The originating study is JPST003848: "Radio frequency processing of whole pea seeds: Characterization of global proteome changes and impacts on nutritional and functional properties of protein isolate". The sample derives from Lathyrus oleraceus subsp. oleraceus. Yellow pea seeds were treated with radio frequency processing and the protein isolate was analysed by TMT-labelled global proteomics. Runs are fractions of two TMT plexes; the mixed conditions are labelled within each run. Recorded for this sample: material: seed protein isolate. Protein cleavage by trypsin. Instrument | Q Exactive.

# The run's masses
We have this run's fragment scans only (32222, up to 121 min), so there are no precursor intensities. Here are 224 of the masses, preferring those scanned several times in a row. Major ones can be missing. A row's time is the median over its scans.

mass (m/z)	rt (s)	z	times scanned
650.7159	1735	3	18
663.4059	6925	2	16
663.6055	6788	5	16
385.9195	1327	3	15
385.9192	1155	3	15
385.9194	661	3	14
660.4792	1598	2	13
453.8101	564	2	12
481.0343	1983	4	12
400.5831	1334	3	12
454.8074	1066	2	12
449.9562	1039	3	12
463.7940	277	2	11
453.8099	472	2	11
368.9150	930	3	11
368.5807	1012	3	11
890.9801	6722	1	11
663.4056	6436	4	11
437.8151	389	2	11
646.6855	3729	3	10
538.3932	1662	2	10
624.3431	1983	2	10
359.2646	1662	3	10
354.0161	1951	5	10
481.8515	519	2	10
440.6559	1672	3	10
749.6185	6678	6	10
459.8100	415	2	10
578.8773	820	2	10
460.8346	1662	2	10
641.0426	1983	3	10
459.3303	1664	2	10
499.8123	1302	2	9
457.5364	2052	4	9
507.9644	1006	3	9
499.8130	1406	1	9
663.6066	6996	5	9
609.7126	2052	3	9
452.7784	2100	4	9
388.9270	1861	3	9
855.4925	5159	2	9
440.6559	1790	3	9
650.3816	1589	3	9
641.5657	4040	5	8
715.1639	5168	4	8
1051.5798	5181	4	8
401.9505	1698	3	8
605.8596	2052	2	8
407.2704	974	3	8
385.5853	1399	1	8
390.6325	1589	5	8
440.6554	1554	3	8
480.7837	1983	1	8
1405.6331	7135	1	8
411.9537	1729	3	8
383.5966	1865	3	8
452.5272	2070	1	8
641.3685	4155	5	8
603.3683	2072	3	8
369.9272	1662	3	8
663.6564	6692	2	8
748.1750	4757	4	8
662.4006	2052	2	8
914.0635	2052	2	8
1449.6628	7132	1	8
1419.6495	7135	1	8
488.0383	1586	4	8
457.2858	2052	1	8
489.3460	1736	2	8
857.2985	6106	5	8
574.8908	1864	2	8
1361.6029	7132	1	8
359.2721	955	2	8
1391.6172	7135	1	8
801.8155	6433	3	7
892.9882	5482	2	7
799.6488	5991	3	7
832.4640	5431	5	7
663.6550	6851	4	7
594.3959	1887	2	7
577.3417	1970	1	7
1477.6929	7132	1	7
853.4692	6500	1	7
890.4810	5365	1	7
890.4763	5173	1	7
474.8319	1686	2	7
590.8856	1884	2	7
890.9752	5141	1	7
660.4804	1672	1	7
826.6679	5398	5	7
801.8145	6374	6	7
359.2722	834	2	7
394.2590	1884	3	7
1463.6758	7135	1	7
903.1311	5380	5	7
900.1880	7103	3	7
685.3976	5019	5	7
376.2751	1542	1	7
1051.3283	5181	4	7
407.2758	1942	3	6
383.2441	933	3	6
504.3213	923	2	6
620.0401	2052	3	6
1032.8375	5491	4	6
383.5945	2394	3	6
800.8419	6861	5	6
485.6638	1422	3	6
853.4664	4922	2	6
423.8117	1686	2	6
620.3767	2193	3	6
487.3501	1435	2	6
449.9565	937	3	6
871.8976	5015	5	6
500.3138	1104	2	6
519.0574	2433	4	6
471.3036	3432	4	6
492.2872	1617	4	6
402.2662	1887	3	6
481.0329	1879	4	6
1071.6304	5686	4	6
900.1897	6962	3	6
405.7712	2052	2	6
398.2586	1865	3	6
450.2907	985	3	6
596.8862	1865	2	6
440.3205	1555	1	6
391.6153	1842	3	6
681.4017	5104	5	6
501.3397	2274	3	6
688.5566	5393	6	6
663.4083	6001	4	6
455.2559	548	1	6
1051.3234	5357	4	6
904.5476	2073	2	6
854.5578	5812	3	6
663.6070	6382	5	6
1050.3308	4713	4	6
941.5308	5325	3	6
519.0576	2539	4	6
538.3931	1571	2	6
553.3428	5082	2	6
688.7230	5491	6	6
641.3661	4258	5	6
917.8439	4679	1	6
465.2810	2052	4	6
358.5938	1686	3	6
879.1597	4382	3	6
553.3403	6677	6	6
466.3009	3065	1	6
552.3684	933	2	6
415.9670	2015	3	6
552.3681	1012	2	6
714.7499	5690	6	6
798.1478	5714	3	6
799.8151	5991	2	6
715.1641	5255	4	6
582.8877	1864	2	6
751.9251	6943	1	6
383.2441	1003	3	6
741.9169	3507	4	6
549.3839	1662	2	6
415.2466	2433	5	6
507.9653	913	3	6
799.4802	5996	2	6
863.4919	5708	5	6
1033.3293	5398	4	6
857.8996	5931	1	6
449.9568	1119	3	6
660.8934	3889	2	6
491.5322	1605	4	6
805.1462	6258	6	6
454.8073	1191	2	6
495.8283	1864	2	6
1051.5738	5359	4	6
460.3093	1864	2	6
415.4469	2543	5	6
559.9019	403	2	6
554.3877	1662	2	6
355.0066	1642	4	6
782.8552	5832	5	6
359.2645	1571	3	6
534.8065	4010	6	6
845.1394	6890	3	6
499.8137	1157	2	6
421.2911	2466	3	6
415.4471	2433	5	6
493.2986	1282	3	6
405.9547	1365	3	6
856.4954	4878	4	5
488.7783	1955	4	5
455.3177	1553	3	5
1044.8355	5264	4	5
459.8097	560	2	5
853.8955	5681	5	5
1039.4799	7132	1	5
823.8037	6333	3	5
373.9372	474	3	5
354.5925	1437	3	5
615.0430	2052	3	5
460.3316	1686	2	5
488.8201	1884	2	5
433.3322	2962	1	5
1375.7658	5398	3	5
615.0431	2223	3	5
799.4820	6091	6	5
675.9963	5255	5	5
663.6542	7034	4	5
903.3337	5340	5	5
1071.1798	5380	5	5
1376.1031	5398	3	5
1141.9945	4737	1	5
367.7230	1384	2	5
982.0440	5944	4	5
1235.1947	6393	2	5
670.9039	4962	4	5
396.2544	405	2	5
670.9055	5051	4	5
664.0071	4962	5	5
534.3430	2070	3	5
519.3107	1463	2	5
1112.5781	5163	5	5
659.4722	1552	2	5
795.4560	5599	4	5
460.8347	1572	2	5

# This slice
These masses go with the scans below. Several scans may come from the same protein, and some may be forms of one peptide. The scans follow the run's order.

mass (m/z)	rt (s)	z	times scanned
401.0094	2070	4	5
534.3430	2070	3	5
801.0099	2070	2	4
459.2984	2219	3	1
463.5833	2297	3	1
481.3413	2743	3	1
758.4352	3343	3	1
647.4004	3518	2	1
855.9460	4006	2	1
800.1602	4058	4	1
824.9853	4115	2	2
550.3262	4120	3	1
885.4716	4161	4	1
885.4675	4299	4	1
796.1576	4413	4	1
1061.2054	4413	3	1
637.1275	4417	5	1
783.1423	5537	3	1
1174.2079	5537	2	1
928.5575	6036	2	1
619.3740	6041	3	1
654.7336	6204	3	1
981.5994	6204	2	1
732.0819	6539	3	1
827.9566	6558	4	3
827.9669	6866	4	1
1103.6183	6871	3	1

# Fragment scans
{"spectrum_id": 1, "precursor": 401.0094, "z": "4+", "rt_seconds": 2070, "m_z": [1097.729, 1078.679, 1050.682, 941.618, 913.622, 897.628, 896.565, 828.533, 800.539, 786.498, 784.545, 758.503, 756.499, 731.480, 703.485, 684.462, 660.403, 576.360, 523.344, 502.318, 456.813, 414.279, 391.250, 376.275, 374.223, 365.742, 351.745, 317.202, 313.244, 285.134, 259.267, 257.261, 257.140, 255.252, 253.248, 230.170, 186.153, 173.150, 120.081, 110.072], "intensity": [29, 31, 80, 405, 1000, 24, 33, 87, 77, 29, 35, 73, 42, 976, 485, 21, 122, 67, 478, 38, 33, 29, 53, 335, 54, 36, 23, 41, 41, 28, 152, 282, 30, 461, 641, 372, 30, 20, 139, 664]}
Fragment matches: {"376.275": "y1", "523.344": "y2", "660.403": "y3", "317.202": "b1", "374.223": "b2", "731.480": "b3", "828.533": "b4", "941.618": "b5", "1078.679": "b6", "703.485": "a3", "800.539": "a4", "913.622": "a5", "1050.682": "a6", "257.140": "internal-HF-28", "285.134": "internal-HF", "110.072": "immonium H", "120.081": "immonium F", "230.170": "intact tag"}
What it could be:
- [TMT6plex]-SGK[TMT6plex]PLHFK[TMT6plex] [99%]
From: Peptidyl-prolyl cis-trans isomerase (KIW84_074055, A0A9D4VQB0)

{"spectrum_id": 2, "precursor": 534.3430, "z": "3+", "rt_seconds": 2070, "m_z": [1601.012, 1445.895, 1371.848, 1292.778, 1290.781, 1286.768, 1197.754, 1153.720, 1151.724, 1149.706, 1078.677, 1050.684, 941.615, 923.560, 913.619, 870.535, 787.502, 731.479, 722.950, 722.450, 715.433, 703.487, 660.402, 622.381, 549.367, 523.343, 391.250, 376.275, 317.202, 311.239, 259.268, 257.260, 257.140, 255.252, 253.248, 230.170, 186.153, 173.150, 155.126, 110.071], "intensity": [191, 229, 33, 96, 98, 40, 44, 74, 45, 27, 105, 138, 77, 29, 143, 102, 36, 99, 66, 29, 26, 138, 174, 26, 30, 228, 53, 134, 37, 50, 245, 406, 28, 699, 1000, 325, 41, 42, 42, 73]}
The same neutral mass as scan 1, in a different charge state and at about the same time. Recurring here: scan 1's b1, b3, b5, b6, y1, y2 and y3.
Fragment matches: {"376.275": "y1", "523.343": "y2", "660.402": "y3", "870.535": "y5", "317.202": "b1", "731.479": "b3", "941.615": "b5", "1078.677": "b6", "703.487": "a3", "913.619": "a5", "1050.684": "a6", "1601.012": "prec", "110.071": "immonium H", "230.170": "intact tag"}
What it could be:
- [TMT6plex]-SGK[TMT6plex]PLHFK[TMT6plex] [99%]
From: Peptidyl-prolyl cis-trans isomerase (KIW84_074055, A0A9D4VQB0)

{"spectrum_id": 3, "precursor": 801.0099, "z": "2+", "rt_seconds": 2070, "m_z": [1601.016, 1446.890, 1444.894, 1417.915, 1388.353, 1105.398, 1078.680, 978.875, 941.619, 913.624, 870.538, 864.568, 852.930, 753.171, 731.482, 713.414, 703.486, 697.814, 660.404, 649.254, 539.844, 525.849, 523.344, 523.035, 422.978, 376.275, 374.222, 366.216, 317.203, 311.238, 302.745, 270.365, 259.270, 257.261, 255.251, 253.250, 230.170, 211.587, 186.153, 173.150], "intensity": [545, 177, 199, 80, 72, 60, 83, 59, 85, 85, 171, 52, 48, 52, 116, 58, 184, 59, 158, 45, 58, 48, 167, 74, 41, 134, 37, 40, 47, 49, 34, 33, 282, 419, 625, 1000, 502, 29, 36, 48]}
The same neutral mass as scan 2, in a different charge state and at about the same time. Shared peaks include scan 2's b1, b3, b5, b6, y1, y2, y3 and y5.
Fragment matches: {"376.275": "y1", "523.344": "y2", "660.404": "y3", "870.538": "y5", "317.203": "b1", "374.222": "b2", "731.482": "b3", "941.619": "b5", "1078.680": "b6", "539.844": "b6^2+", "703.486": "a3", "913.624": "a5", "1601.016": "prec", "230.170": "intact tag"}
What it could be:
- [TMT6plex]-SGK[TMT6plex]PLHFK[TMT6plex] [99%]
From: Peptidyl-prolyl cis-trans isomerase (KIW84_074055, A0A9D4VQB0)

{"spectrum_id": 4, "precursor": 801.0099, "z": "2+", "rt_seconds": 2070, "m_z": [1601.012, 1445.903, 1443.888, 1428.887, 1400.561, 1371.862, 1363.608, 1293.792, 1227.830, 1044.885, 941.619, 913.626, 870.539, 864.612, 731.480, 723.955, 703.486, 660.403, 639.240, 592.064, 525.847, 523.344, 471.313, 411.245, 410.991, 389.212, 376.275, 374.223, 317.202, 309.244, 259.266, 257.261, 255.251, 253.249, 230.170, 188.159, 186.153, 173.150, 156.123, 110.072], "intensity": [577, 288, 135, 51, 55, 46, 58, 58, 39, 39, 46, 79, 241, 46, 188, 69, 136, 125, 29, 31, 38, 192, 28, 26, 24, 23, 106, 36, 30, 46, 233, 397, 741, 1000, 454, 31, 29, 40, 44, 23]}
The same precursor as scan 3 and at about the same time. Shared peaks include that scan's b1, b2, b3, b5, y1, y2, y3 and y5.
Fragment matches: {"376.275": "y1", "523.344": "y2", "660.403": "y3", "870.539": "y5", "317.202": "b1", "374.223": "b2", "731.480": "b3", "941.619": "b5", "471.313": "b5^2+", "703.486": "a3", "913.626": "a5", "1601.012": "prec", "110.072": "immonium H", "230.170": "intact tag"}
What it could be:
- [TMT6plex]-SGK[TMT6plex]PLHFK[TMT6plex] [99%]
From: Peptidyl-prolyl cis-trans isomerase (KIW84_074055, A0A9D4VQB0)

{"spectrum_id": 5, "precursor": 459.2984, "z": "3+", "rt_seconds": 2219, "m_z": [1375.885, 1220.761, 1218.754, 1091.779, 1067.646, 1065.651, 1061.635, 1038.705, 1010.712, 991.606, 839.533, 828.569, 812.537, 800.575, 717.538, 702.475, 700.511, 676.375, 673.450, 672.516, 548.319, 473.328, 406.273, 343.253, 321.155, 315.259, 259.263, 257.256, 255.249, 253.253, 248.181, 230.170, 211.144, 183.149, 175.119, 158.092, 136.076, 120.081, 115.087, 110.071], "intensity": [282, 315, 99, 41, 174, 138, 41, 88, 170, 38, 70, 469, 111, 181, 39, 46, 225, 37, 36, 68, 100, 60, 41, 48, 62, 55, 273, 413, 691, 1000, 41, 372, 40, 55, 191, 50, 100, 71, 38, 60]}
Fragment matches: {"175.119": "y1", "548.319": "y4", "676.375": "y5", "343.253": "b1", "700.511": "b2", "828.569": "b3", "1038.705": "b5", "158.092": "y1-17", "321.155": "y2-17", "406.273": "b3-17^2+", "315.259": "a1", "672.516": "a2", "800.575": "a3", "1010.712": "a5", "1375.885": "prec", "136.076": "immonium Y", "230.170": "intact tag"}
What it could be:
- [TMT6plex]-LK[TMT6plex]QPLYR [99%]
From: ATP citrate synthase (KIW84_014433, A0A9D5BMQ5)

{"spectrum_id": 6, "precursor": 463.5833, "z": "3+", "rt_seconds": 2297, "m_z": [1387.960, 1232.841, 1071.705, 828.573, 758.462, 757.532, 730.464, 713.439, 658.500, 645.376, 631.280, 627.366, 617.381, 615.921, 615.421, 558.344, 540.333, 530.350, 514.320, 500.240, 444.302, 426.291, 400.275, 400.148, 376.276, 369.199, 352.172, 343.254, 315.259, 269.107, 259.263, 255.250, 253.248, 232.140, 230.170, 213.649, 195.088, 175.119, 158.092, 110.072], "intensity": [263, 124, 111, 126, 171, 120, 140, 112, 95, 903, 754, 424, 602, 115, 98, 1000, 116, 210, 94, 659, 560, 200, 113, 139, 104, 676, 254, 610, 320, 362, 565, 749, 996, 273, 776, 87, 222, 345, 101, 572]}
Fragment matches: {"175.119": "y1", "232.140": "y2", "369.199": "y3", "500.240": "y4", "631.280": "y5", "343.254": "b1", "444.302": "b2", "558.344": "b3", "645.376": "b4", "758.462": "b5", "158.092": "y1-17", "352.172": "y3-17", "426.291": "b2-18", "540.333": "b3-18", "627.366": "b4-18", "315.259": "a1", "530.350": "a3", "617.381": "a4", "730.464": "a5", "195.088": "internal-HG", "269.107": "internal-MH", "400.148": "internal-MMH", "110.072": "immonium H", "230.170": "intact tag"}
What it could be:
- [TMT6plex]-ITNSLMMHGR [50%]
- [TMT6plex]-LTNSLMMHGR [50%]
From: Ribosomal protein S5 (KIW84_031092, A0A9D4XU33)

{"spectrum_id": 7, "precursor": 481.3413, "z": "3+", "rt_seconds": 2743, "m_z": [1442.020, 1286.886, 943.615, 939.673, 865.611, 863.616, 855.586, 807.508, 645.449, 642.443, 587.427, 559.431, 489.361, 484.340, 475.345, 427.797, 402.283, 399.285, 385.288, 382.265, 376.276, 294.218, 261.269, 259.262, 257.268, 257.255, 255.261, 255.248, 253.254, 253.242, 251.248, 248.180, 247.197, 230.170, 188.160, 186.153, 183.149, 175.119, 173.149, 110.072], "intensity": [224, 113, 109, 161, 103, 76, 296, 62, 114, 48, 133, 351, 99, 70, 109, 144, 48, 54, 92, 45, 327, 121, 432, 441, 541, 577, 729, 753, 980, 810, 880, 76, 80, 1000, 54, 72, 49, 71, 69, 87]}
Fragment matches: {"376.276": "y1", "475.345": "y2", "645.449": "y4", "855.586": "y6", "587.427": "b1", "294.218": "b1^2+", "399.285": "b3^2+", "427.797": "b4^2+", "484.340": "b5^2+", "559.431": "a1", "230.170": "intact tag"}
What it could be:
- [TMT6plex]-K[TMT6plex]PLGLVK[TMT6plex] [99%]
From: indole-3-glycerol-phosphate synthase (KIW84_020963, A0A9D5B8N4)

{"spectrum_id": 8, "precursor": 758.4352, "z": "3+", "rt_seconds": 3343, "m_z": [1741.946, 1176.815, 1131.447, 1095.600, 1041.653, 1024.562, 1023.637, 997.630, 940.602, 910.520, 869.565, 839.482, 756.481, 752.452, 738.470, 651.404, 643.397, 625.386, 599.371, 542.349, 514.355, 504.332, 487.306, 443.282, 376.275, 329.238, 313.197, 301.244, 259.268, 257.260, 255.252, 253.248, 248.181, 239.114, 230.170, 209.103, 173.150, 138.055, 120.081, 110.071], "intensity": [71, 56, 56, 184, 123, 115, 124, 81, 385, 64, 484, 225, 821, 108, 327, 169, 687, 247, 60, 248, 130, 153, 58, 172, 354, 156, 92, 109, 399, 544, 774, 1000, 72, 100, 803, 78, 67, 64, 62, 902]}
Fragment matches: {"376.275": "y1", "504.332": "y2", "651.404": "y3", "752.452": "y4", "839.482": "y5", "910.520": "y6", "1024.562": "y7", "1095.600": "y8", "329.238": "b1", "443.282": "b2", "542.349": "b3", "643.397": "b4", "756.481": "b5", "869.565": "b6", "940.602": "b7", "1041.653": "b8", "487.306": "y2-17", "738.470": "b5-18", "1023.637": "b8-18", "301.244": "a1", "514.355": "a3", "209.103": "internal-HA", "239.114": "internal-TH", "110.071": "immonium H", "120.081": "immonium F", "230.170": "intact tag"}
What it could be:
- [TMT6plex]-VNVTIIATHANASTFQK[TMT6plex] [99%]
From: Soyasapogenol B glucuronide galactosyltransferase (KIW84_034061, A0A9D4Y1Q5)

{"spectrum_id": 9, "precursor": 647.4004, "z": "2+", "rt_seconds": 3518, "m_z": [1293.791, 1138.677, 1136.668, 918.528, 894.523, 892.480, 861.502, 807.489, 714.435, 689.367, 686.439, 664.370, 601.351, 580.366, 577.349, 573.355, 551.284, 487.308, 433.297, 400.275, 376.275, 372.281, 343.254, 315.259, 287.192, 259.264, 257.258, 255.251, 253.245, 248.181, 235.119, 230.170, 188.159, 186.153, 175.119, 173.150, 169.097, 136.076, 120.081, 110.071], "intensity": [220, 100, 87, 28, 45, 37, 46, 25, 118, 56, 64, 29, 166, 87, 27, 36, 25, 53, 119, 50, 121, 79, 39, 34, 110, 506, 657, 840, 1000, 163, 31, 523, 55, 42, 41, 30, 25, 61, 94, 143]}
Fragment matches: {"376.275": "y1", "433.297": "y2", "580.366": "y3", "807.489": "y5", "894.523": "y6", "287.192": "b1", "400.275": "b2", "487.308": "b3", "601.351": "b4", "714.435": "b5", "861.502": "b6", "918.528": "b7", "372.281": "a2", "573.355": "a4", "686.439": "a5", "1293.791": "prec", "120.081": "immonium F", "230.170": "intact tag"}
What it could be:
- [TMT6plex]-GISNLFGK[TMT6plex] [99%]
From: indole-3-glycerol-phosphate synthase (KIW84_020963, A0A9D5B8N4)

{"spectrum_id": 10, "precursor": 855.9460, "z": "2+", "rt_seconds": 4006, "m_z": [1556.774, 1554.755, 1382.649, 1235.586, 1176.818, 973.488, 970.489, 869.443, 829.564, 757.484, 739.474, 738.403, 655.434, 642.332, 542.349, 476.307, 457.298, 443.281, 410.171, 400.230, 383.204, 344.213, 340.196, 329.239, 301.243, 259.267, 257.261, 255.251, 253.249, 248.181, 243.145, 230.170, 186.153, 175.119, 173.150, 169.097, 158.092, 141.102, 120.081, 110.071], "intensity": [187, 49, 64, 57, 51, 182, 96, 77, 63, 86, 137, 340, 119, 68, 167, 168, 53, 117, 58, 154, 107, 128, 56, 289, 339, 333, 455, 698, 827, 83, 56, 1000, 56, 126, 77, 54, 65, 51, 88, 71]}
Fragment matches: {"175.119": "y1", "400.230": "y4", "642.332": "y7", "973.488": "y10", "1235.586": "y12", "1382.649": "y13", "329.239": "b1", "476.307": "b2", "738.403": "b4", "869.443": "b5", "970.489": "b6", "158.092": "y1-17", "383.204": "y4-17", "301.243": "a1", "410.171": "internal-FFD", "120.081": "immonium F", "230.170": "intact tag"}
What it could be:
- [TMT6plex]-VFFDMTVGGQPAGR [99%]
From: Peptidyl-prolyl cis-trans isomerase (KIW84_074055, A0A9D4VQB0)

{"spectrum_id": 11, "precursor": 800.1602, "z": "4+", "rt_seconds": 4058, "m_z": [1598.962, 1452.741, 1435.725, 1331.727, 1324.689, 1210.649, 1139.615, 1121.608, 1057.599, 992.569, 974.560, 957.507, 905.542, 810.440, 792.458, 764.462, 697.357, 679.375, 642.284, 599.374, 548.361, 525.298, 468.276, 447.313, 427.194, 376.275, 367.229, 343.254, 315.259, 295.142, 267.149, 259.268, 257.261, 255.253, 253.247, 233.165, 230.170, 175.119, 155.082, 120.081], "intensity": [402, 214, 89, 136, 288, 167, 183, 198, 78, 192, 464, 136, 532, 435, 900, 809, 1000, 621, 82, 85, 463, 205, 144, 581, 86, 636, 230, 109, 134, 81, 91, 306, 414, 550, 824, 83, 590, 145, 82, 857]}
Fragment matches: {"376.275": "y1", "447.313": "y2", "548.361": "y3", "697.357": "y4", "810.440": "y5", "957.507": "y6", "367.229": "b1", "468.276": "b2", "525.298": "b3", "679.375": "b5", "792.458": "b6", "905.542": "b7", "992.569": "b8", "1139.615": "b9", "1210.649": "b10", "1324.689": "b11", "1452.741": "b13", "974.560": "b8-18", "1331.727": "b12-64", "1435.725": "b13-17", "764.462": "a6", "155.082": "internal-GP", "267.149": "internal-FF-28", "295.142": "internal-FF", "427.194": "internal-PGTNG", "120.081": "immonium F", "230.170": "intact tag"}
What it could be:
- [+229.1629]-HTGPGILSM[+15.9949]ANAGPGTNGSQFFIC[+45.9877]TAK[+229.1629] [90%]
From: Peptidyl-prolyl cis-trans isomerase (KIW84_074055, A0A9D4VQB0)

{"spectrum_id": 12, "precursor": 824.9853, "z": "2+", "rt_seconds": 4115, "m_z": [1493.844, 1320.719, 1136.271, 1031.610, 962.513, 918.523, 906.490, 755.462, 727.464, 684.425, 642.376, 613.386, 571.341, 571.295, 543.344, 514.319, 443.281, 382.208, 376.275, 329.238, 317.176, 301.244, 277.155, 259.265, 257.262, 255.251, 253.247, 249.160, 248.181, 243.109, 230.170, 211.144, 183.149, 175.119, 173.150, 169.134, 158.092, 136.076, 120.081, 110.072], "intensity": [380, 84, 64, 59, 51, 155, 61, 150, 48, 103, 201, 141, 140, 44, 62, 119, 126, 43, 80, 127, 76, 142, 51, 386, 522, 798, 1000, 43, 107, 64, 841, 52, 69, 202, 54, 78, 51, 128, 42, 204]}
Fragment matches: {"175.119": "y1", "1320.719": "y12", "329.238": "b1", "443.281": "b2", "571.341": "b3", "642.376": "b4", "755.462": "b5", "918.523": "b6", "1031.610": "b7", "158.092": "y1-17", "301.244": "a1", "543.344": "a3", "727.464": "a5", "136.076": "immonium Y", "230.170": "intact tag"}
What it could be:
- [TMT6plex]-VNQAIYLLTTGAR [99%]
From: Ribosomal protein S5 (KIW84_031092, A0A9D4XU33)

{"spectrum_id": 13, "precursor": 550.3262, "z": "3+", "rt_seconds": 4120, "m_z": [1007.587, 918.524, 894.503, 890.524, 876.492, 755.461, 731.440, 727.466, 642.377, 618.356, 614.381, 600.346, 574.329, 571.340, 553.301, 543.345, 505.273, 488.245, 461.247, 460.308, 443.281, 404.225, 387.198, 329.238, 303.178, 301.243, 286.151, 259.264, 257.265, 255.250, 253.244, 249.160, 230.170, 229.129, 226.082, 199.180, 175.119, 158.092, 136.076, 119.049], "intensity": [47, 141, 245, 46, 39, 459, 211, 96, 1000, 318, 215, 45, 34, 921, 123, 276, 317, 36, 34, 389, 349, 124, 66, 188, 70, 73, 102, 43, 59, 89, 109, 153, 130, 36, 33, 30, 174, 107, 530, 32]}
The same neutral mass as scan 12, in a different charge state and at about the same time. The peaks in common include that scan's b1, b2, b3, b4, b5, b6 and y1.
Fragment matches: {"175.119": "y1", "303.178": "y3", "404.225": "y4", "505.273": "y5", "618.356": "y6", "731.440": "y7", "894.503": "y8", "1007.587": "y9", "329.238": "b1", "443.281": "b2", "571.340": "b3", "642.377": "b4", "755.461": "b5", "918.524": "b6", "158.092": "y1-17", "229.129": "y2-17", "286.151": "y3-17", "387.198": "y4-17", "488.245": "y5-17", "600.346": "y6-18", "876.492": "y8-18", "301.243": "a1", "543.345": "a3", "614.381": "a4", "727.466": "a5", "890.524": "a6", "136.076": "immonium Y", "230.170": "intact tag"}
What it could be:
- [TMT6plex]-VNQAIYLLTTGAR [99%]
From: Ribosomal protein S5 (KIW84_031092, A0A9D4XU33)

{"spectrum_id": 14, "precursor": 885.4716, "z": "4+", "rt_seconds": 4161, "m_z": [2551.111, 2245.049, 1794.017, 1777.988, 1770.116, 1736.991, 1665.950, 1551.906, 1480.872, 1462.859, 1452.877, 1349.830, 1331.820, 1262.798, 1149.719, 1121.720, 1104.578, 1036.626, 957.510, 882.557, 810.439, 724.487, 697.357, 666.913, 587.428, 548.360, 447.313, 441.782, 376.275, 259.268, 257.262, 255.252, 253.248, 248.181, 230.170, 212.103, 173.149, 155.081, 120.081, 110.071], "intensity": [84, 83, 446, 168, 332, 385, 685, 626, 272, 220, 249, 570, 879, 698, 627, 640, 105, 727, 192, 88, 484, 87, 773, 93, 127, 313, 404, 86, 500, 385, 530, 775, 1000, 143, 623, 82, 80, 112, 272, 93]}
Against scan 11, this peptide measures about 341.25 Da heavier. Shared peaks include that scan's y1, y2, y3, y4, y5 and y6. Shifted by that mass: scan 11's b9 to 1480.872 (b10 here), b10 to 1551.906 (b11 here), b11 to 1665.950 (b12 here), b13 to 1794.017 (b14 here).
Fragment matches: {"376.275": "y1", "447.313": "y2", "548.360": "y3", "697.357": "y4", "810.439": "y5", "957.510": "y6", "1104.578": "y7", "587.428": "b1", "724.487": "b2", "882.557": "b4", "441.782": "b4^2+", "1036.626": "b6", "1149.719": "b7", "1262.798": "b8", "1349.830": "b9", "1480.872": "b10", "1551.906": "b11", "1665.950": "b12", "1736.991": "b13", "1794.017": "b14", "1331.820": "b9-18", "1462.859": "b10-18", "1121.720": "a7", "1452.877": "a10", "155.081": "internal-GP", "212.103": "internal-GPG", "110.071": "immonium H", "120.081": "immonium F", "230.170": "intact tag"}
What it could be:
- [+229.1629]-K[+229.1629]HTGPGILSMANAGPGTNGSQFFIC[+45.9877]TAK[+229.1629] [90%]
From: Peptidyl-prolyl cis-trans isomerase (KIW84_074055, A0A9D4VQB0)

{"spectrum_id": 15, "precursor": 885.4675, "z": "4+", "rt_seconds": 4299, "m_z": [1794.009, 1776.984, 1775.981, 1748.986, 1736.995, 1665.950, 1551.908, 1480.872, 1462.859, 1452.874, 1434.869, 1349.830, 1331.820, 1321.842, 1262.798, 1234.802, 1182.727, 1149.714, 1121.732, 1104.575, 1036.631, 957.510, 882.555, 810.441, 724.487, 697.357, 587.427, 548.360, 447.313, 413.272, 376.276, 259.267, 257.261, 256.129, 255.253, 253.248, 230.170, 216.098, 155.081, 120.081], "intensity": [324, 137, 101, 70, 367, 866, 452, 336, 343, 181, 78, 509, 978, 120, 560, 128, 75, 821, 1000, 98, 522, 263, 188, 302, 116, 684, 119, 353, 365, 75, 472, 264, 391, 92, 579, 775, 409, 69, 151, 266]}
Same precursor as scan 14, but 2 min later. The peaks in common include that scan's b14, y1, y2, y3, y4, y5, y6 and y7.
Fragment matches: {"376.276": "y1", "447.313": "y2", "548.360": "y3", "697.357": "y4", "810.441": "y5", "957.510": "y6", "1104.575": "y7", "587.427": "b1", "724.487": "b2", "413.272": "b3^2+", "882.555": "b4", "1036.631": "b6", "1149.714": "b7", "1262.798": "b8", "1349.830": "b9", "1480.872": "b10", "1551.908": "b11", "1665.950": "b12", "1736.995": "b13", "1794.009": "b14", "1331.820": "b9-18", "1462.859": "b10-18", "1776.984": "b14-17", "1234.802": "a8", "1321.842": "a9", "1452.874": "a10", "155.081": "internal-GP", "216.098": "internal-TN", "256.129": "internal-TGP", "120.081": "immonium F", "230.170": "intact tag"}
What it could be:
- [+229.1629]-K[+229.1629]HTGPGILSMANAGPGTNGSQFFIC[+45.9877]TAK[+229.1629] [90%]
From: Peptidyl-prolyl cis-trans isomerase (KIW84_074055, A0A9D4VQB0)

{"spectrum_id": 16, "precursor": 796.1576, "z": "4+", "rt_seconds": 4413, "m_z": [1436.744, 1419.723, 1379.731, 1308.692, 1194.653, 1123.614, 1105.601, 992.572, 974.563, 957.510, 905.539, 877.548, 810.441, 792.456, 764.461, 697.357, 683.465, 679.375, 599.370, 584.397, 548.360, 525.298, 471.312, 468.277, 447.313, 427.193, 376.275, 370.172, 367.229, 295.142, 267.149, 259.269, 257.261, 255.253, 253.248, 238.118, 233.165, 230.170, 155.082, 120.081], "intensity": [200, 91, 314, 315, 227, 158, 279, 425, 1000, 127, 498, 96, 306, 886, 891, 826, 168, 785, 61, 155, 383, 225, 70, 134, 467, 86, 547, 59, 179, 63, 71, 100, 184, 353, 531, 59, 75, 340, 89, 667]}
Against scan 11, the neutral mass is about 16.01 Da lighter. Shared peaks include scan 11's b7, b8, y1, y2, y3, y4, y5 and y6. Moved by the same mass: that scan's b9 to 1123.614, b10 to 1194.653, b11 to 1308.692, b13 to 1436.744.
Fragment matches: {"376.275": "y1", "447.313": "y2", "548.360": "y3", "697.357": "y4", "810.441": "y5", "957.510": "y6", "367.229": "b1", "468.277": "b2", "525.298": "b3", "679.375": "b5", "792.456": "b6", "905.539": "b7", "992.572": "b8", "1123.614": "b9", "1194.653": "b10", "1308.692": "b11", "1379.731": "b12", "1436.744": "b13", "974.563": "b8-18", "1105.601": "b9-18", "1419.723": "b13-17", "764.461": "a6", "877.548": "a7", "155.082": "internal-GP", "267.149": "internal-FF-28", "295.142": "internal-FF", "370.172": "internal-PGTN", "427.193": "internal-PGTNG", "120.081": "immonium F", "230.170": "intact tag"}
What it could be:
- [+229.1629]-HTGPGILSMANAGPGTNGSQFFIC[+45.9877]TAK[+229.1629] [90%]
From: Peptidyl-prolyl cis-trans isomerase (KIW84_074055, A0A9D4VQB0)

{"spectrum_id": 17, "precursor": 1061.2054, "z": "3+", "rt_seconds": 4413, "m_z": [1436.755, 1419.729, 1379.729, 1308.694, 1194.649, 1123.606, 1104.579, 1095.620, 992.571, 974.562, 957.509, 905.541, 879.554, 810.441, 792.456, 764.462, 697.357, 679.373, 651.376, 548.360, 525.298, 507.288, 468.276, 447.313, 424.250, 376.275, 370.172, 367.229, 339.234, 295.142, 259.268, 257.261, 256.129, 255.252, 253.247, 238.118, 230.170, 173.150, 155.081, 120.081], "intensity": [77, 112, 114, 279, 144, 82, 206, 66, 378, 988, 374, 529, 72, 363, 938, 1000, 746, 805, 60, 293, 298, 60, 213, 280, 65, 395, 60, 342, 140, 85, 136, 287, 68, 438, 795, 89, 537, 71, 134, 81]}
Same neutral mass as scan 16, at another charge and at about the same time. Recurring here: scan 16's b12, b13, y1, y2, y3, y4, y5 and y6.
Fragment matches: {"376.275": "y1", "447.313": "y2", "548.360": "y3", "697.357": "y4", "810.441": "y5", "957.509": "y6", "1104.579": "y7", "367.229": "b1", "468.276": "b2", "525.298": "b3", "679.373": "b5", "792.456": "b6", "905.541": "b7", "992.571": "b8", "1123.606": "b9", "1194.649": "b10", "1308.694": "b11", "1379.729": "b12", "1436.755": "b13", "507.288": "b3-18", "974.562": "b8-18", "1419.729": "b13-17", "339.234": "a1", "651.376": "a5", "764.462": "a6", "1095.620": "a9", "155.081": "internal-GP", "238.118": "internal-TGP-18", "256.129": "internal-TGP", "295.142": "internal-FF", "370.172": "internal-PGTN", "120.081": "immonium F", "230.170": "intact tag"}
What it could be:
- [+229.1629]-HTGPGILSMANAGPGTNGSQFFIC[+45.9877]TAK[+229.1629] [90%]
From: Peptidyl-prolyl cis-trans isomerase (KIW84_074055, A0A9D4VQB0)

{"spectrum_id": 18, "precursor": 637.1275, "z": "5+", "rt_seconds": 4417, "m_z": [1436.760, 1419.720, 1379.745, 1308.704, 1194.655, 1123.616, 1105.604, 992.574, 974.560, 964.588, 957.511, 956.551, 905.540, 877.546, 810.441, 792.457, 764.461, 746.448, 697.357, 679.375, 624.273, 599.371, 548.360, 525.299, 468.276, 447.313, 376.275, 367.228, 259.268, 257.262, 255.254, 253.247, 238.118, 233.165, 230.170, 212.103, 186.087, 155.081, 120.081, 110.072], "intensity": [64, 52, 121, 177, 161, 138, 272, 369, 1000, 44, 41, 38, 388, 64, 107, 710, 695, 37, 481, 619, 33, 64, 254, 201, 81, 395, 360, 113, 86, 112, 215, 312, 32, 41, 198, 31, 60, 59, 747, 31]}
Same neutral mass as scan 16, at another charge and at about the same time. Shared peaks include that scan's b11, b13, y1, y2, y3, y4, y5 and y6.
Fragment matches: {"376.275": "y1", "447.313": "y2", "548.360": "y3", "697.357": "y4", "810.441": "y5", "957.511": "y6", "367.228": "b1", "468.276": "b2", "525.299": "b3", "679.375": "b5", "792.457": "b6", "905.540": "b7", "992.574": "b8", "1123.616": "b9", "1194.655": "b10", "1308.704": "b11", "1436.760": "b13", "974.560": "b8-18", "1105.604": "b9-18", "1419.720": "b13-17", "764.461": "a6", "877.546": "a7", "155.081": "internal-GP", "186.087": "internal-AN", "212.103": "internal-GPG", "110.072": "immonium H", "120.081": "immonium F", "230.170": "intact tag"}
What it could be:
- [+229.1629]-HTGPGILSMANAGPGTNGSQFFIC[+45.9877]TAK[+229.1629] [90%]
From: Peptidyl-prolyl cis-trans isomerase (KIW84_074055, A0A9D4VQB0)

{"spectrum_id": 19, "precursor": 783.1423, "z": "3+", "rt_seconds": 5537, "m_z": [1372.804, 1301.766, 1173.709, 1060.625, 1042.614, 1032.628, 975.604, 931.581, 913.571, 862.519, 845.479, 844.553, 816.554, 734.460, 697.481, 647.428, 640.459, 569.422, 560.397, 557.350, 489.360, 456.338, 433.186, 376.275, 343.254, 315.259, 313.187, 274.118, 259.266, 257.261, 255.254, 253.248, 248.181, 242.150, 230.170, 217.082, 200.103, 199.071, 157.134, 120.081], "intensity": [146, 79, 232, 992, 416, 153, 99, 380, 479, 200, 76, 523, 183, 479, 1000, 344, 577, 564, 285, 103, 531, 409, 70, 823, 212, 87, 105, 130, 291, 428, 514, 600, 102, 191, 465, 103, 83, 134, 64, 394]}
Fragment matches: {"376.275": "y1", "489.360": "y2", "560.397": "y3", "647.428": "y4", "734.460": "y5", "862.519": "y6", "975.604": "y7", "343.254": "b1", "456.338": "b2", "569.422": "b3", "640.459": "b4", "697.481": "b5", "844.553": "b6", "931.581": "b7", "1060.625": "b8", "1173.709": "b9", "1301.766": "b10", "1372.804": "b11", "913.571": "b7-18", "1042.614": "b8-18", "315.259": "a1", "816.554": "a6", "1032.628": "a8", "199.071": "internal-SE-18", "200.103": "internal-QA", "217.082": "internal-SE", "242.150": "internal-IQ", "313.187": "internal-IQA", "120.081": "immonium F", "230.170": "intact tag"}
What it could be:
- [TMT6plex]-LLLAGFSEIQALQSSAIK[TMT6plex] [99%]
From: Anamorsin homolog (KIW84_073998, A0A9D4ZWA8)

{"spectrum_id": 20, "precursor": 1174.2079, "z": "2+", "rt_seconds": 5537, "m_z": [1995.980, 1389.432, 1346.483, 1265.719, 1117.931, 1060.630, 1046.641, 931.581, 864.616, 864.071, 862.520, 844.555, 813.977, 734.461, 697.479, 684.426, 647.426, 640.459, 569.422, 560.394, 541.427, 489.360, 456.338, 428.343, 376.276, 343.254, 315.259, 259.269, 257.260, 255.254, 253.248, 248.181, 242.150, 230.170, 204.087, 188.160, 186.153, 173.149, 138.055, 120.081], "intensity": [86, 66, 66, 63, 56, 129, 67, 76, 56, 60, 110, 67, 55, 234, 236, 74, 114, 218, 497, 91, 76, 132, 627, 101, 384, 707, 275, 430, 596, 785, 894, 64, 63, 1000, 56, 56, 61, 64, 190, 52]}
Same neutral mass as scan 19, in a different charge state and at about the same time. Shared peaks include scan 19's b7, b8, y1, y2, y3, y4, y5 and y6.
Fragment matches: {"376.276": "y1", "489.360": "y2", "560.394": "y3", "647.426": "y4", "734.461": "y5", "862.520": "y6", "1046.641": "y8", "343.254": "b1", "456.338": "b2", "569.422": "b3", "640.459": "b4", "697.479": "b5", "844.555": "b6", "931.581": "b7", "1060.630": "b8", "315.259": "a1", "428.343": "a2", "541.427": "a3", "242.150": "internal-IQ", "120.081": "immonium F", "230.170": "intact tag"}
What it could be:
- [TMT6plex]-LLLAGFSEIQALQSSAIK[TMT6plex] [99%]
From: Anamorsin homolog (KIW84_073998, A0A9D4ZWA8)

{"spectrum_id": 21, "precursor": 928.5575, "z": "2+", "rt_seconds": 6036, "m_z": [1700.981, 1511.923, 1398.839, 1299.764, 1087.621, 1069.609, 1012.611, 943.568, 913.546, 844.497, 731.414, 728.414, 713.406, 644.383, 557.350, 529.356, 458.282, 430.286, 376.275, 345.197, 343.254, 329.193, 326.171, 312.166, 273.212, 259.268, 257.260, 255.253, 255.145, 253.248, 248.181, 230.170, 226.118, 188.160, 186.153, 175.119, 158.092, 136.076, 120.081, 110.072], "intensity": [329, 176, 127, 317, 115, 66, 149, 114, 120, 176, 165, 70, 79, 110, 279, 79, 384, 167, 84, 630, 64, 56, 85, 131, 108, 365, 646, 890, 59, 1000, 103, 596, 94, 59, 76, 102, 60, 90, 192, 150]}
Fragment matches: {"175.119": "y1", "329.193": "y3", "913.546": "y9", "1012.611": "y10", "1299.764": "y13", "1398.839": "y14", "1511.923": "y15", "345.197": "b1", "458.282": "b2", "557.350": "b3", "644.383": "b4", "731.414": "b5", "844.497": "b6", "943.568": "b7", "1087.621": "b9", "158.092": "y1-17", "255.145": "y2-17", "312.166": "y3-17", "713.406": "b5-18", "1069.609": "b9-18", "430.286": "a2", "529.356": "a3", "230.170": "intact tag"}
What it could be:
- [TMT6plex]-DLVSSLVSGLLTIGPR [99%]
From: ATP citrate synthase (KIW84_014433, A0A9D5BMQ5)

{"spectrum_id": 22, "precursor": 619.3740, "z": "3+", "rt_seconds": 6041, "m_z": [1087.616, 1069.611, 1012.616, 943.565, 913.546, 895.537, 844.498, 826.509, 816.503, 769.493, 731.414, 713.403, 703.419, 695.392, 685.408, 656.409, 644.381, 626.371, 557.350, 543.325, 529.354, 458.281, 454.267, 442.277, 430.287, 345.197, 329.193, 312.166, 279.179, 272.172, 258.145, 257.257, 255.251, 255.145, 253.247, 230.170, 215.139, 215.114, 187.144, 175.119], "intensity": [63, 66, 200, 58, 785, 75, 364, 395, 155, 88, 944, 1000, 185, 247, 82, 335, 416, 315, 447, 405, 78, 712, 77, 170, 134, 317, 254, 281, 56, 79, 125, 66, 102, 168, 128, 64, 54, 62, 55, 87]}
The same neutral mass as scan 21, at another charge and at about the same time. Recurring here: scan 21's b5, b6, b7, b9, y1, y3, y9 and y10.
Fragment matches: {"175.119": "y1", "272.172": "y2", "329.193": "y3", "442.277": "y4", "543.325": "y5", "656.409": "y6", "769.493": "y7", "826.509": "y8", "913.546": "y9", "1012.616": "y10", "345.197": "b1", "458.281": "b2", "557.350": "b3", "644.381": "b4", "731.414": "b5", "844.498": "b6", "943.565": "b7", "1087.616": "b9", "255.145": "y2-17", "312.166": "y3-17", "895.537": "y9-18", "626.371": "b4-18", "713.403": "b5-18", "1069.611": "b9-18", "430.287": "a2", "529.354": "a3", "703.419": "a5", "816.503": "a6", "187.144": "internal-LT-28", "215.139": "internal-LT", "258.145": "internal-SGL", "230.170": "intact tag"}
What it could be:
- [TMT6plex]-DLVSSLVSGLLTIGPR [99%]
From: ATP citrate synthase (KIW84_014433, A0A9D5BMQ5)

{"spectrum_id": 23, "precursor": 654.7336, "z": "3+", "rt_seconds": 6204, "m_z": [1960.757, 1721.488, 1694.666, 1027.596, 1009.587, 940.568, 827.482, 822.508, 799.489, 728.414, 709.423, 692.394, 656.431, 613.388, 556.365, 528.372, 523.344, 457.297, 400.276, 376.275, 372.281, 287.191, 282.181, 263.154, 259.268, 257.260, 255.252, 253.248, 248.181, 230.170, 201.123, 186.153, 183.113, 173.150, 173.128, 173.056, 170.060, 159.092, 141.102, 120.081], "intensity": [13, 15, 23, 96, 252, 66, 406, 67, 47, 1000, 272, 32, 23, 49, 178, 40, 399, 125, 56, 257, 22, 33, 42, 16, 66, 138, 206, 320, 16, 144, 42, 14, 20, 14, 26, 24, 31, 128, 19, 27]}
Fragment matches: {"376.275": "y1", "523.344": "y2", "709.423": "y3", "822.508": "y4", "287.191": "b1", "400.276": "b2", "457.297": "b3", "556.365": "b4", "613.388": "b5", "728.414": "b6", "827.482": "b7", "940.568": "b8", "1027.596": "b9", "692.394": "y3-17", "1009.587": "b9-18", "372.281": "a2", "528.372": "a4", "799.489": "a7", "173.056": "internal-GD", "173.128": "internal-IS-28", "183.113": "internal-IS-18", "201.123": "internal-IS", "120.081": "immonium F", "159.092": "immonium W", "230.170": "intact tag"}
What it could be:
- [TMT6plex]-GLGVGDVISLLWFK[TMT6plex] [99%]
From: ATP citrate synthase (KIW84_014433, A0A9D5BMQ5)

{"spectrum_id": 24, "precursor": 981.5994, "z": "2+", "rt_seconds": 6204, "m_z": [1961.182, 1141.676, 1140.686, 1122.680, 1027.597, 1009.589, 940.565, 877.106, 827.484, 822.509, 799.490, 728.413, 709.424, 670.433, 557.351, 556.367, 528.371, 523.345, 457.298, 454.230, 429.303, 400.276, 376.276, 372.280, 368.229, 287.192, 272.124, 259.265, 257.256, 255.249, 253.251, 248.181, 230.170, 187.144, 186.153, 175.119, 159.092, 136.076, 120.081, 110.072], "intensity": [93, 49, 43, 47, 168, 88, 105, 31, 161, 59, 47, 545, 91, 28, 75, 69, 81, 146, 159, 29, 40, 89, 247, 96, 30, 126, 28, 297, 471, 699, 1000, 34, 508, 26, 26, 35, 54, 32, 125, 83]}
Same neutral mass as scan 23, in a different charge state and at about the same time. Shared peaks include scan 23's b6, b7, b8, b9, y1, y2, y3 and y4.
Fragment matches: {"376.276": "y1", "523.345": "y2", "709.424": "y3", "822.509": "y4", "287.192": "b1", "400.276": "b2", "457.298": "b3", "556.367": "b4", "728.413": "b6", "827.484": "b7", "940.565": "b8", "1027.597": "b9", "1140.686": "b10", "1009.589": "b9-18", "1122.680": "b10-18", "372.280": "a2", "429.303": "a3", "528.371": "a4", "799.490": "a7", "272.124": "internal-VGD", "120.081": "immonium F", "159.092": "immonium W", "230.170": "intact tag"}
What it could be:
- [TMT6plex]-GLGVGDVISLLWFK[TMT6plex] [99%]
From: ATP citrate synthase (KIW84_014433, A0A9D5BMQ5)

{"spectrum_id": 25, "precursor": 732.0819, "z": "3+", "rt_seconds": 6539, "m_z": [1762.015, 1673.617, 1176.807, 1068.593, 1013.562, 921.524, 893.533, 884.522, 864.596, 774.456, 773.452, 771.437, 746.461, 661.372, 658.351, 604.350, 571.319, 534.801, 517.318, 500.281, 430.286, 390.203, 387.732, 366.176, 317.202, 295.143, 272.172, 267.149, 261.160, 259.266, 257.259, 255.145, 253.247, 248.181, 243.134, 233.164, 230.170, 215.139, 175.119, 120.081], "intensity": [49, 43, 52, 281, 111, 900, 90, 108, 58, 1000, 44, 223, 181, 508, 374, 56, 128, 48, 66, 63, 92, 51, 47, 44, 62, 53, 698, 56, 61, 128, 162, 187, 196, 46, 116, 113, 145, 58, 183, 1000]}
Fragment matches: {"175.119": "y1", "272.172": "y2", "500.281": "y4", "571.319": "y5", "658.351": "y6", "771.437": "y7", "884.522": "y8", "1013.562": "y9", "317.202": "b1", "430.286": "b2", "517.318": "b3", "604.350": "b4", "661.372": "b5", "774.456": "b6", "921.524": "b7", "1068.593": "b8", "255.145": "y2-17", "746.461": "a6", "893.533": "a7", "215.139": "internal-LE-28", "233.164": "internal-LF-28", "243.134": "internal-LE", "261.160": "internal-LF", "267.149": "internal-FF-28", "295.143": "internal-FF", "390.203": "internal-FLE", "120.081": "immonium F", "230.170": "intact tag"}
What it could be:
- [TMT6plex]-SISSGLFFLELLSAVEPR [99%]
From: Fimbrin (KIW84_020277, A0A9D4Y960)

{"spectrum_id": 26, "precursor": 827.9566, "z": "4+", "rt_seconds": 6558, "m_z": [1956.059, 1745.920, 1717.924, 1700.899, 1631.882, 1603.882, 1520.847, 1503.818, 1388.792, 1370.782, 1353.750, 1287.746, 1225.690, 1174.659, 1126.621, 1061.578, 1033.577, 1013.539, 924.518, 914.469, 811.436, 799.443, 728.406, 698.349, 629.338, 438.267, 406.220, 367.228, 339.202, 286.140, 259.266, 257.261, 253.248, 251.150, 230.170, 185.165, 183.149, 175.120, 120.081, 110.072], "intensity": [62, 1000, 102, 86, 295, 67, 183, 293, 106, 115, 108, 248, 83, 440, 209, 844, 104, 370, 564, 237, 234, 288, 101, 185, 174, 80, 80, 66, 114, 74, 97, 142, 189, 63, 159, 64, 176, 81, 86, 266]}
Fragment matches: {"175.120": "y1", "629.338": "y6", "728.406": "y7", "799.443": "y8", "914.469": "y9", "1013.539": "y10", "1126.621": "y11", "1225.690": "y12", "1353.750": "y13", "367.228": "b1", "438.267": "b2", "698.349": "b4", "811.436": "b5", "406.220": "b5^2+", "924.518": "b6", "1061.578": "b7", "1174.659": "b8", "1287.746": "b9", "1388.792": "b10", "1503.818": "b11", "1631.882": "b12", "1745.920": "b13", "1956.059": "b15", "1370.782": "b10-18", "1033.577": "a7", "1603.882": "a12", "1717.924": "a13", "251.150": "internal-IH", "286.140": "internal-VDA", "339.202": "internal-PIQ", "110.072": "immonium H", "230.170": "intact tag"}
What it could be:
- [TMT6plex]-HAMEIIHLLTDQNPIQVIVDAVVNSGPR [99%]
From: Ribosomal protein S5 (KIW84_031092, A0A9D4XU33)

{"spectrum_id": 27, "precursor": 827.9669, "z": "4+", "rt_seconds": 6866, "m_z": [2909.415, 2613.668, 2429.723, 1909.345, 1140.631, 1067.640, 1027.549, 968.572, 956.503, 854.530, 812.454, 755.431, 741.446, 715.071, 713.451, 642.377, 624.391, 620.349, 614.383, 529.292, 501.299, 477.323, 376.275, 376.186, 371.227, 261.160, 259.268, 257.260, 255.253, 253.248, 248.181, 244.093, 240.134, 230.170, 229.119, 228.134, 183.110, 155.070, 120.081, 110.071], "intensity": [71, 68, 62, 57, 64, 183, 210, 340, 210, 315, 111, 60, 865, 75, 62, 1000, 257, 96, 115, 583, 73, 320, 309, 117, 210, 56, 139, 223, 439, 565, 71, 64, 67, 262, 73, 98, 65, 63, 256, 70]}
Fragment matches: {"376.275": "y1", "477.323": "y2", "624.391": "y3", "755.431": "y4", "812.454": "y5", "956.503": "y7", "1027.549": "y8", "1140.631": "y9", "529.292": "b3", "642.377": "b4", "741.446": "b5", "854.530": "b6", "968.572": "b7", "1067.640": "b8", "501.299": "a3", "614.383": "a4", "713.451": "a5", "228.134": "internal-NL", "229.119": "internal-LD", "244.093": "internal-DGA", "261.160": "internal-LF", "371.227": "internal-IGSL", "376.186": "internal-FLD", "120.081": "immonium F", "230.170": "intact tag"}
What it could be:
- [TMT6plex]-ANNLVLNVDGAIGSLFLDLLAGSGMFTK[TMT6plex] [99%]
From: ATP citrate synthase (KIW84_014433, A0A9D5BMQ5)

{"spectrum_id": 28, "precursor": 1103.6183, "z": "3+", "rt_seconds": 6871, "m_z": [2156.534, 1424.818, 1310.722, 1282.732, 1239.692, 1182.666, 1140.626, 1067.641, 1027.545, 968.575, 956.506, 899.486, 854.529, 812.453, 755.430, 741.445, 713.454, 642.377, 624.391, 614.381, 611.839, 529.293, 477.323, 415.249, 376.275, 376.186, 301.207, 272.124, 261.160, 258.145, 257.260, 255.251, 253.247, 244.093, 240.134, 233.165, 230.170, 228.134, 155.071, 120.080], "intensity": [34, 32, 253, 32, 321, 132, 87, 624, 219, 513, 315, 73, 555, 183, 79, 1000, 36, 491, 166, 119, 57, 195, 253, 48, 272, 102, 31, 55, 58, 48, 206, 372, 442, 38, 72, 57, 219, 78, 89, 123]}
Same neutral mass as scan 27, at another charge and at about the same time. Recurring here: scan 27's y1, y2, y3, y4, y5, y7, y8 and y9.
Fragment matches: {"376.275": "y1", "477.323": "y2", "624.391": "y3", "755.430": "y4", "812.453": "y5", "899.486": "y6", "956.506": "y7", "1027.545": "y8", "1140.626": "y9", "301.207": "b1", "415.249": "b2", "529.293": "b3", "642.377": "b4", "741.445": "b5", "854.529": "b6", "968.575": "b7", "1067.641": "b8", "1182.666": "b9", "1239.692": "b10", "1310.722": "b11", "614.381": "a4", "713.454": "a5", "1282.732": "a11", "228.134": "internal-NL", "233.165": "internal-LF-28", "240.134": "internal-IGS-18", "244.093": "internal-DGA", "258.145": "internal-IGS", "261.160": "internal-LF", "272.124": "internal-VDG", "376.186": "internal-FLD", "120.080": "immonium F", "230.170": "intact tag"}
What it could be:
- [TMT6plex]-ANNLVLNVDGAIGSLFLDLLAGSGMFTK[TMT6plex] [99%]
From: ATP citrate synthase (KIW84_014433, A0A9D5BMQ5)

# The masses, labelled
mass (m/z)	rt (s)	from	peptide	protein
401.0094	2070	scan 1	[TMT6plex]-SGK[TMT6plex]PLHFK[TMT6plex]	Peptidyl-prolyl cis-trans isomerase (A0A9D4VQB0)
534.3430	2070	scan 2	[TMT6plex]-SGK[TMT6plex]PLHFK[TMT6plex]	Peptidyl-prolyl cis-trans isomerase (A0A9D4VQB0)
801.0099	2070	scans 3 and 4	[TMT6plex]-SGK[TMT6plex]PLHFK[TMT6plex]	Peptidyl-prolyl cis-trans isomerase (A0A9D4VQB0)
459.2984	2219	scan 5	[TMT6plex]-LK[TMT6plex]QPLYR	ATP citrate synthase (A0A9D5BMQ5)
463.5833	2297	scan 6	[TMT6plex]-ITNSLMMHGR (I or L uncertain)	Ribosomal protein S5 (A0A9D4XU33)
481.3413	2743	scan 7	[TMT6plex]-K[TMT6plex]PLGLVK[TMT6plex]	indole-3-glycerol-phosphate synthase (A0A9D5B8N4)
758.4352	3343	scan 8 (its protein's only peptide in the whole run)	[TMT6plex]-VNVTIIATHANASTFQK[TMT6plex]	Soyasapogenol B glucuronide galactosyltransferase (A0A9D4Y1Q5) (rests on one peptide)
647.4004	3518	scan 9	[TMT6plex]-GISNLFGK[TMT6plex]	indole-3-glycerol-phosphate synthase (A0A9D5B8N4)
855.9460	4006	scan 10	[TMT6plex]-VFFDMTVGGQPAGR	Peptidyl-prolyl cis-trans isomerase (A0A9D4VQB0)
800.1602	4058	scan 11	[+229.1629]-HTGPGILSM[+15.9949]ANAGPGTNGSQFFIC[+45.9877]TAK[+229.1629]	Peptidyl-prolyl cis-trans isomerase (A0A9D4VQB0)
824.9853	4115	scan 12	[TMT6plex]-VNQAIYLLTTGAR	Ribosomal protein S5 (A0A9D4XU33)
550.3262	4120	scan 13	[TMT6plex]-VNQAIYLLTTGAR	Ribosomal protein S5 (A0A9D4XU33)
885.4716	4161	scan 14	[+229.1629]-K[+229.1629]HTGPGILSMANAGPGTNGSQFFIC[+45.9877]TAK[+229.1629]	Peptidyl-prolyl cis-trans isomerase (A0A9D4VQB0)
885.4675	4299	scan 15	[+229.1629]-K[+229.1629]HTGPGILSMANAGPGTNGSQFFIC[+45.9877]TAK[+229.1629]	Peptidyl-prolyl cis-trans isomerase (A0A9D4VQB0)
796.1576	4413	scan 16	[+229.1629]-HTGPGILSMANAGPGTNGSQFFIC[+45.9877]TAK[+229.1629]	Peptidyl-prolyl cis-trans isomerase (A0A9D4VQB0)
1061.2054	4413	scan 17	[+229.1629]-HTGPGILSMANAGPGTNGSQFFIC[+45.9877]TAK[+229.1629]	Peptidyl-prolyl cis-trans isomerase (A0A9D4VQB0)
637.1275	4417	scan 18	[+229.1629]-HTGPGILSMANAGPGTNGSQFFIC[+45.9877]TAK[+229.1629]	Peptidyl-prolyl cis-trans isomerase (A0A9D4VQB0)
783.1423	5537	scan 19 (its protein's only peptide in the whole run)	[TMT6plex]-LLLAGFSEIQALQSSAIK[TMT6plex]	Anamorsin homolog (A0A9D4ZWA8) (rests on one peptide)
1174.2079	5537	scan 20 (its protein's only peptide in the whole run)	[TMT6plex]-LLLAGFSEIQALQSSAIK[TMT6plex]	Anamorsin homolog (A0A9D4ZWA8) (rests on one peptide)
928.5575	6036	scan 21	[TMT6plex]-DLVSSLVSGLLTIGPR	ATP citrate synthase (A0A9D5BMQ5)
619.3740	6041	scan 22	[TMT6plex]-DLVSSLVSGLLTIGPR	ATP citrate synthase (A0A9D5BMQ5)
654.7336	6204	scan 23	[TMT6plex]-GLGVGDVISLLWFK[TMT6plex]	ATP citrate synthase (A0A9D5BMQ5)
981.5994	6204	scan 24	[TMT6plex]-GLGVGDVISLLWFK[TMT6plex]	ATP citrate synthase (A0A9D5BMQ5)
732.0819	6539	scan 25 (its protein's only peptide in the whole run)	[TMT6plex]-SISSGLFFLELLSAVEPR	Fimbrin (A0A9D4Y960) (rests on one peptide)
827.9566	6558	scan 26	[TMT6plex]-HAMEIIHLLTDQNPIQVIVDAVVNSGPR	Ribosomal protein S5 (A0A9D4XU33)
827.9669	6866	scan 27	[TMT6plex]-ANNLVLNVDGAIGSLFLDLLAGSGMFTK[TMT6plex]	ATP citrate synthase (A0A9D5BMQ5)
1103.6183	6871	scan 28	[TMT6plex]-ANNLVLNVDGAIGSLFLDLLAGSGMFTK[TMT6plex]	ATP citrate synthase (A0A9D5BMQ5)

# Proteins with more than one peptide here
- Scans 1, 2, 3, 4, 10, 11, 14, 15, 16, 17 and 18: 4 peptides of Peptidyl-prolyl cis-trans isomerase (KIW84_074055, A0A9D4VQB0). These scans cover residues 6-19, 49-56 and 98-125 of its 172 residues.
- Scans 5, 21, 22, 23, 24, 27 and 28: 4 peptides of ATP citrate synthase (KIW84_014433, A0A9D5BMQ5). These scans cover residues 379-392, 432-447, 531-558 and 592-598 of its 608 residues.
- Scans 6, 12, 13 and 26: 3 peptides of Ribosomal protein S5 (KIW84_031092, A0A9D4XU33). These scans cover residues 77-86, 100-127 and 152-164 of its 209 residues.
- Scans 7 and 9: 2 peptides of indole-3-glycerol-phosphate synthase (KIW84_020963, A0A9D5B8N4). These scans cover residues 183-189 and 425-432 of its 436 residues.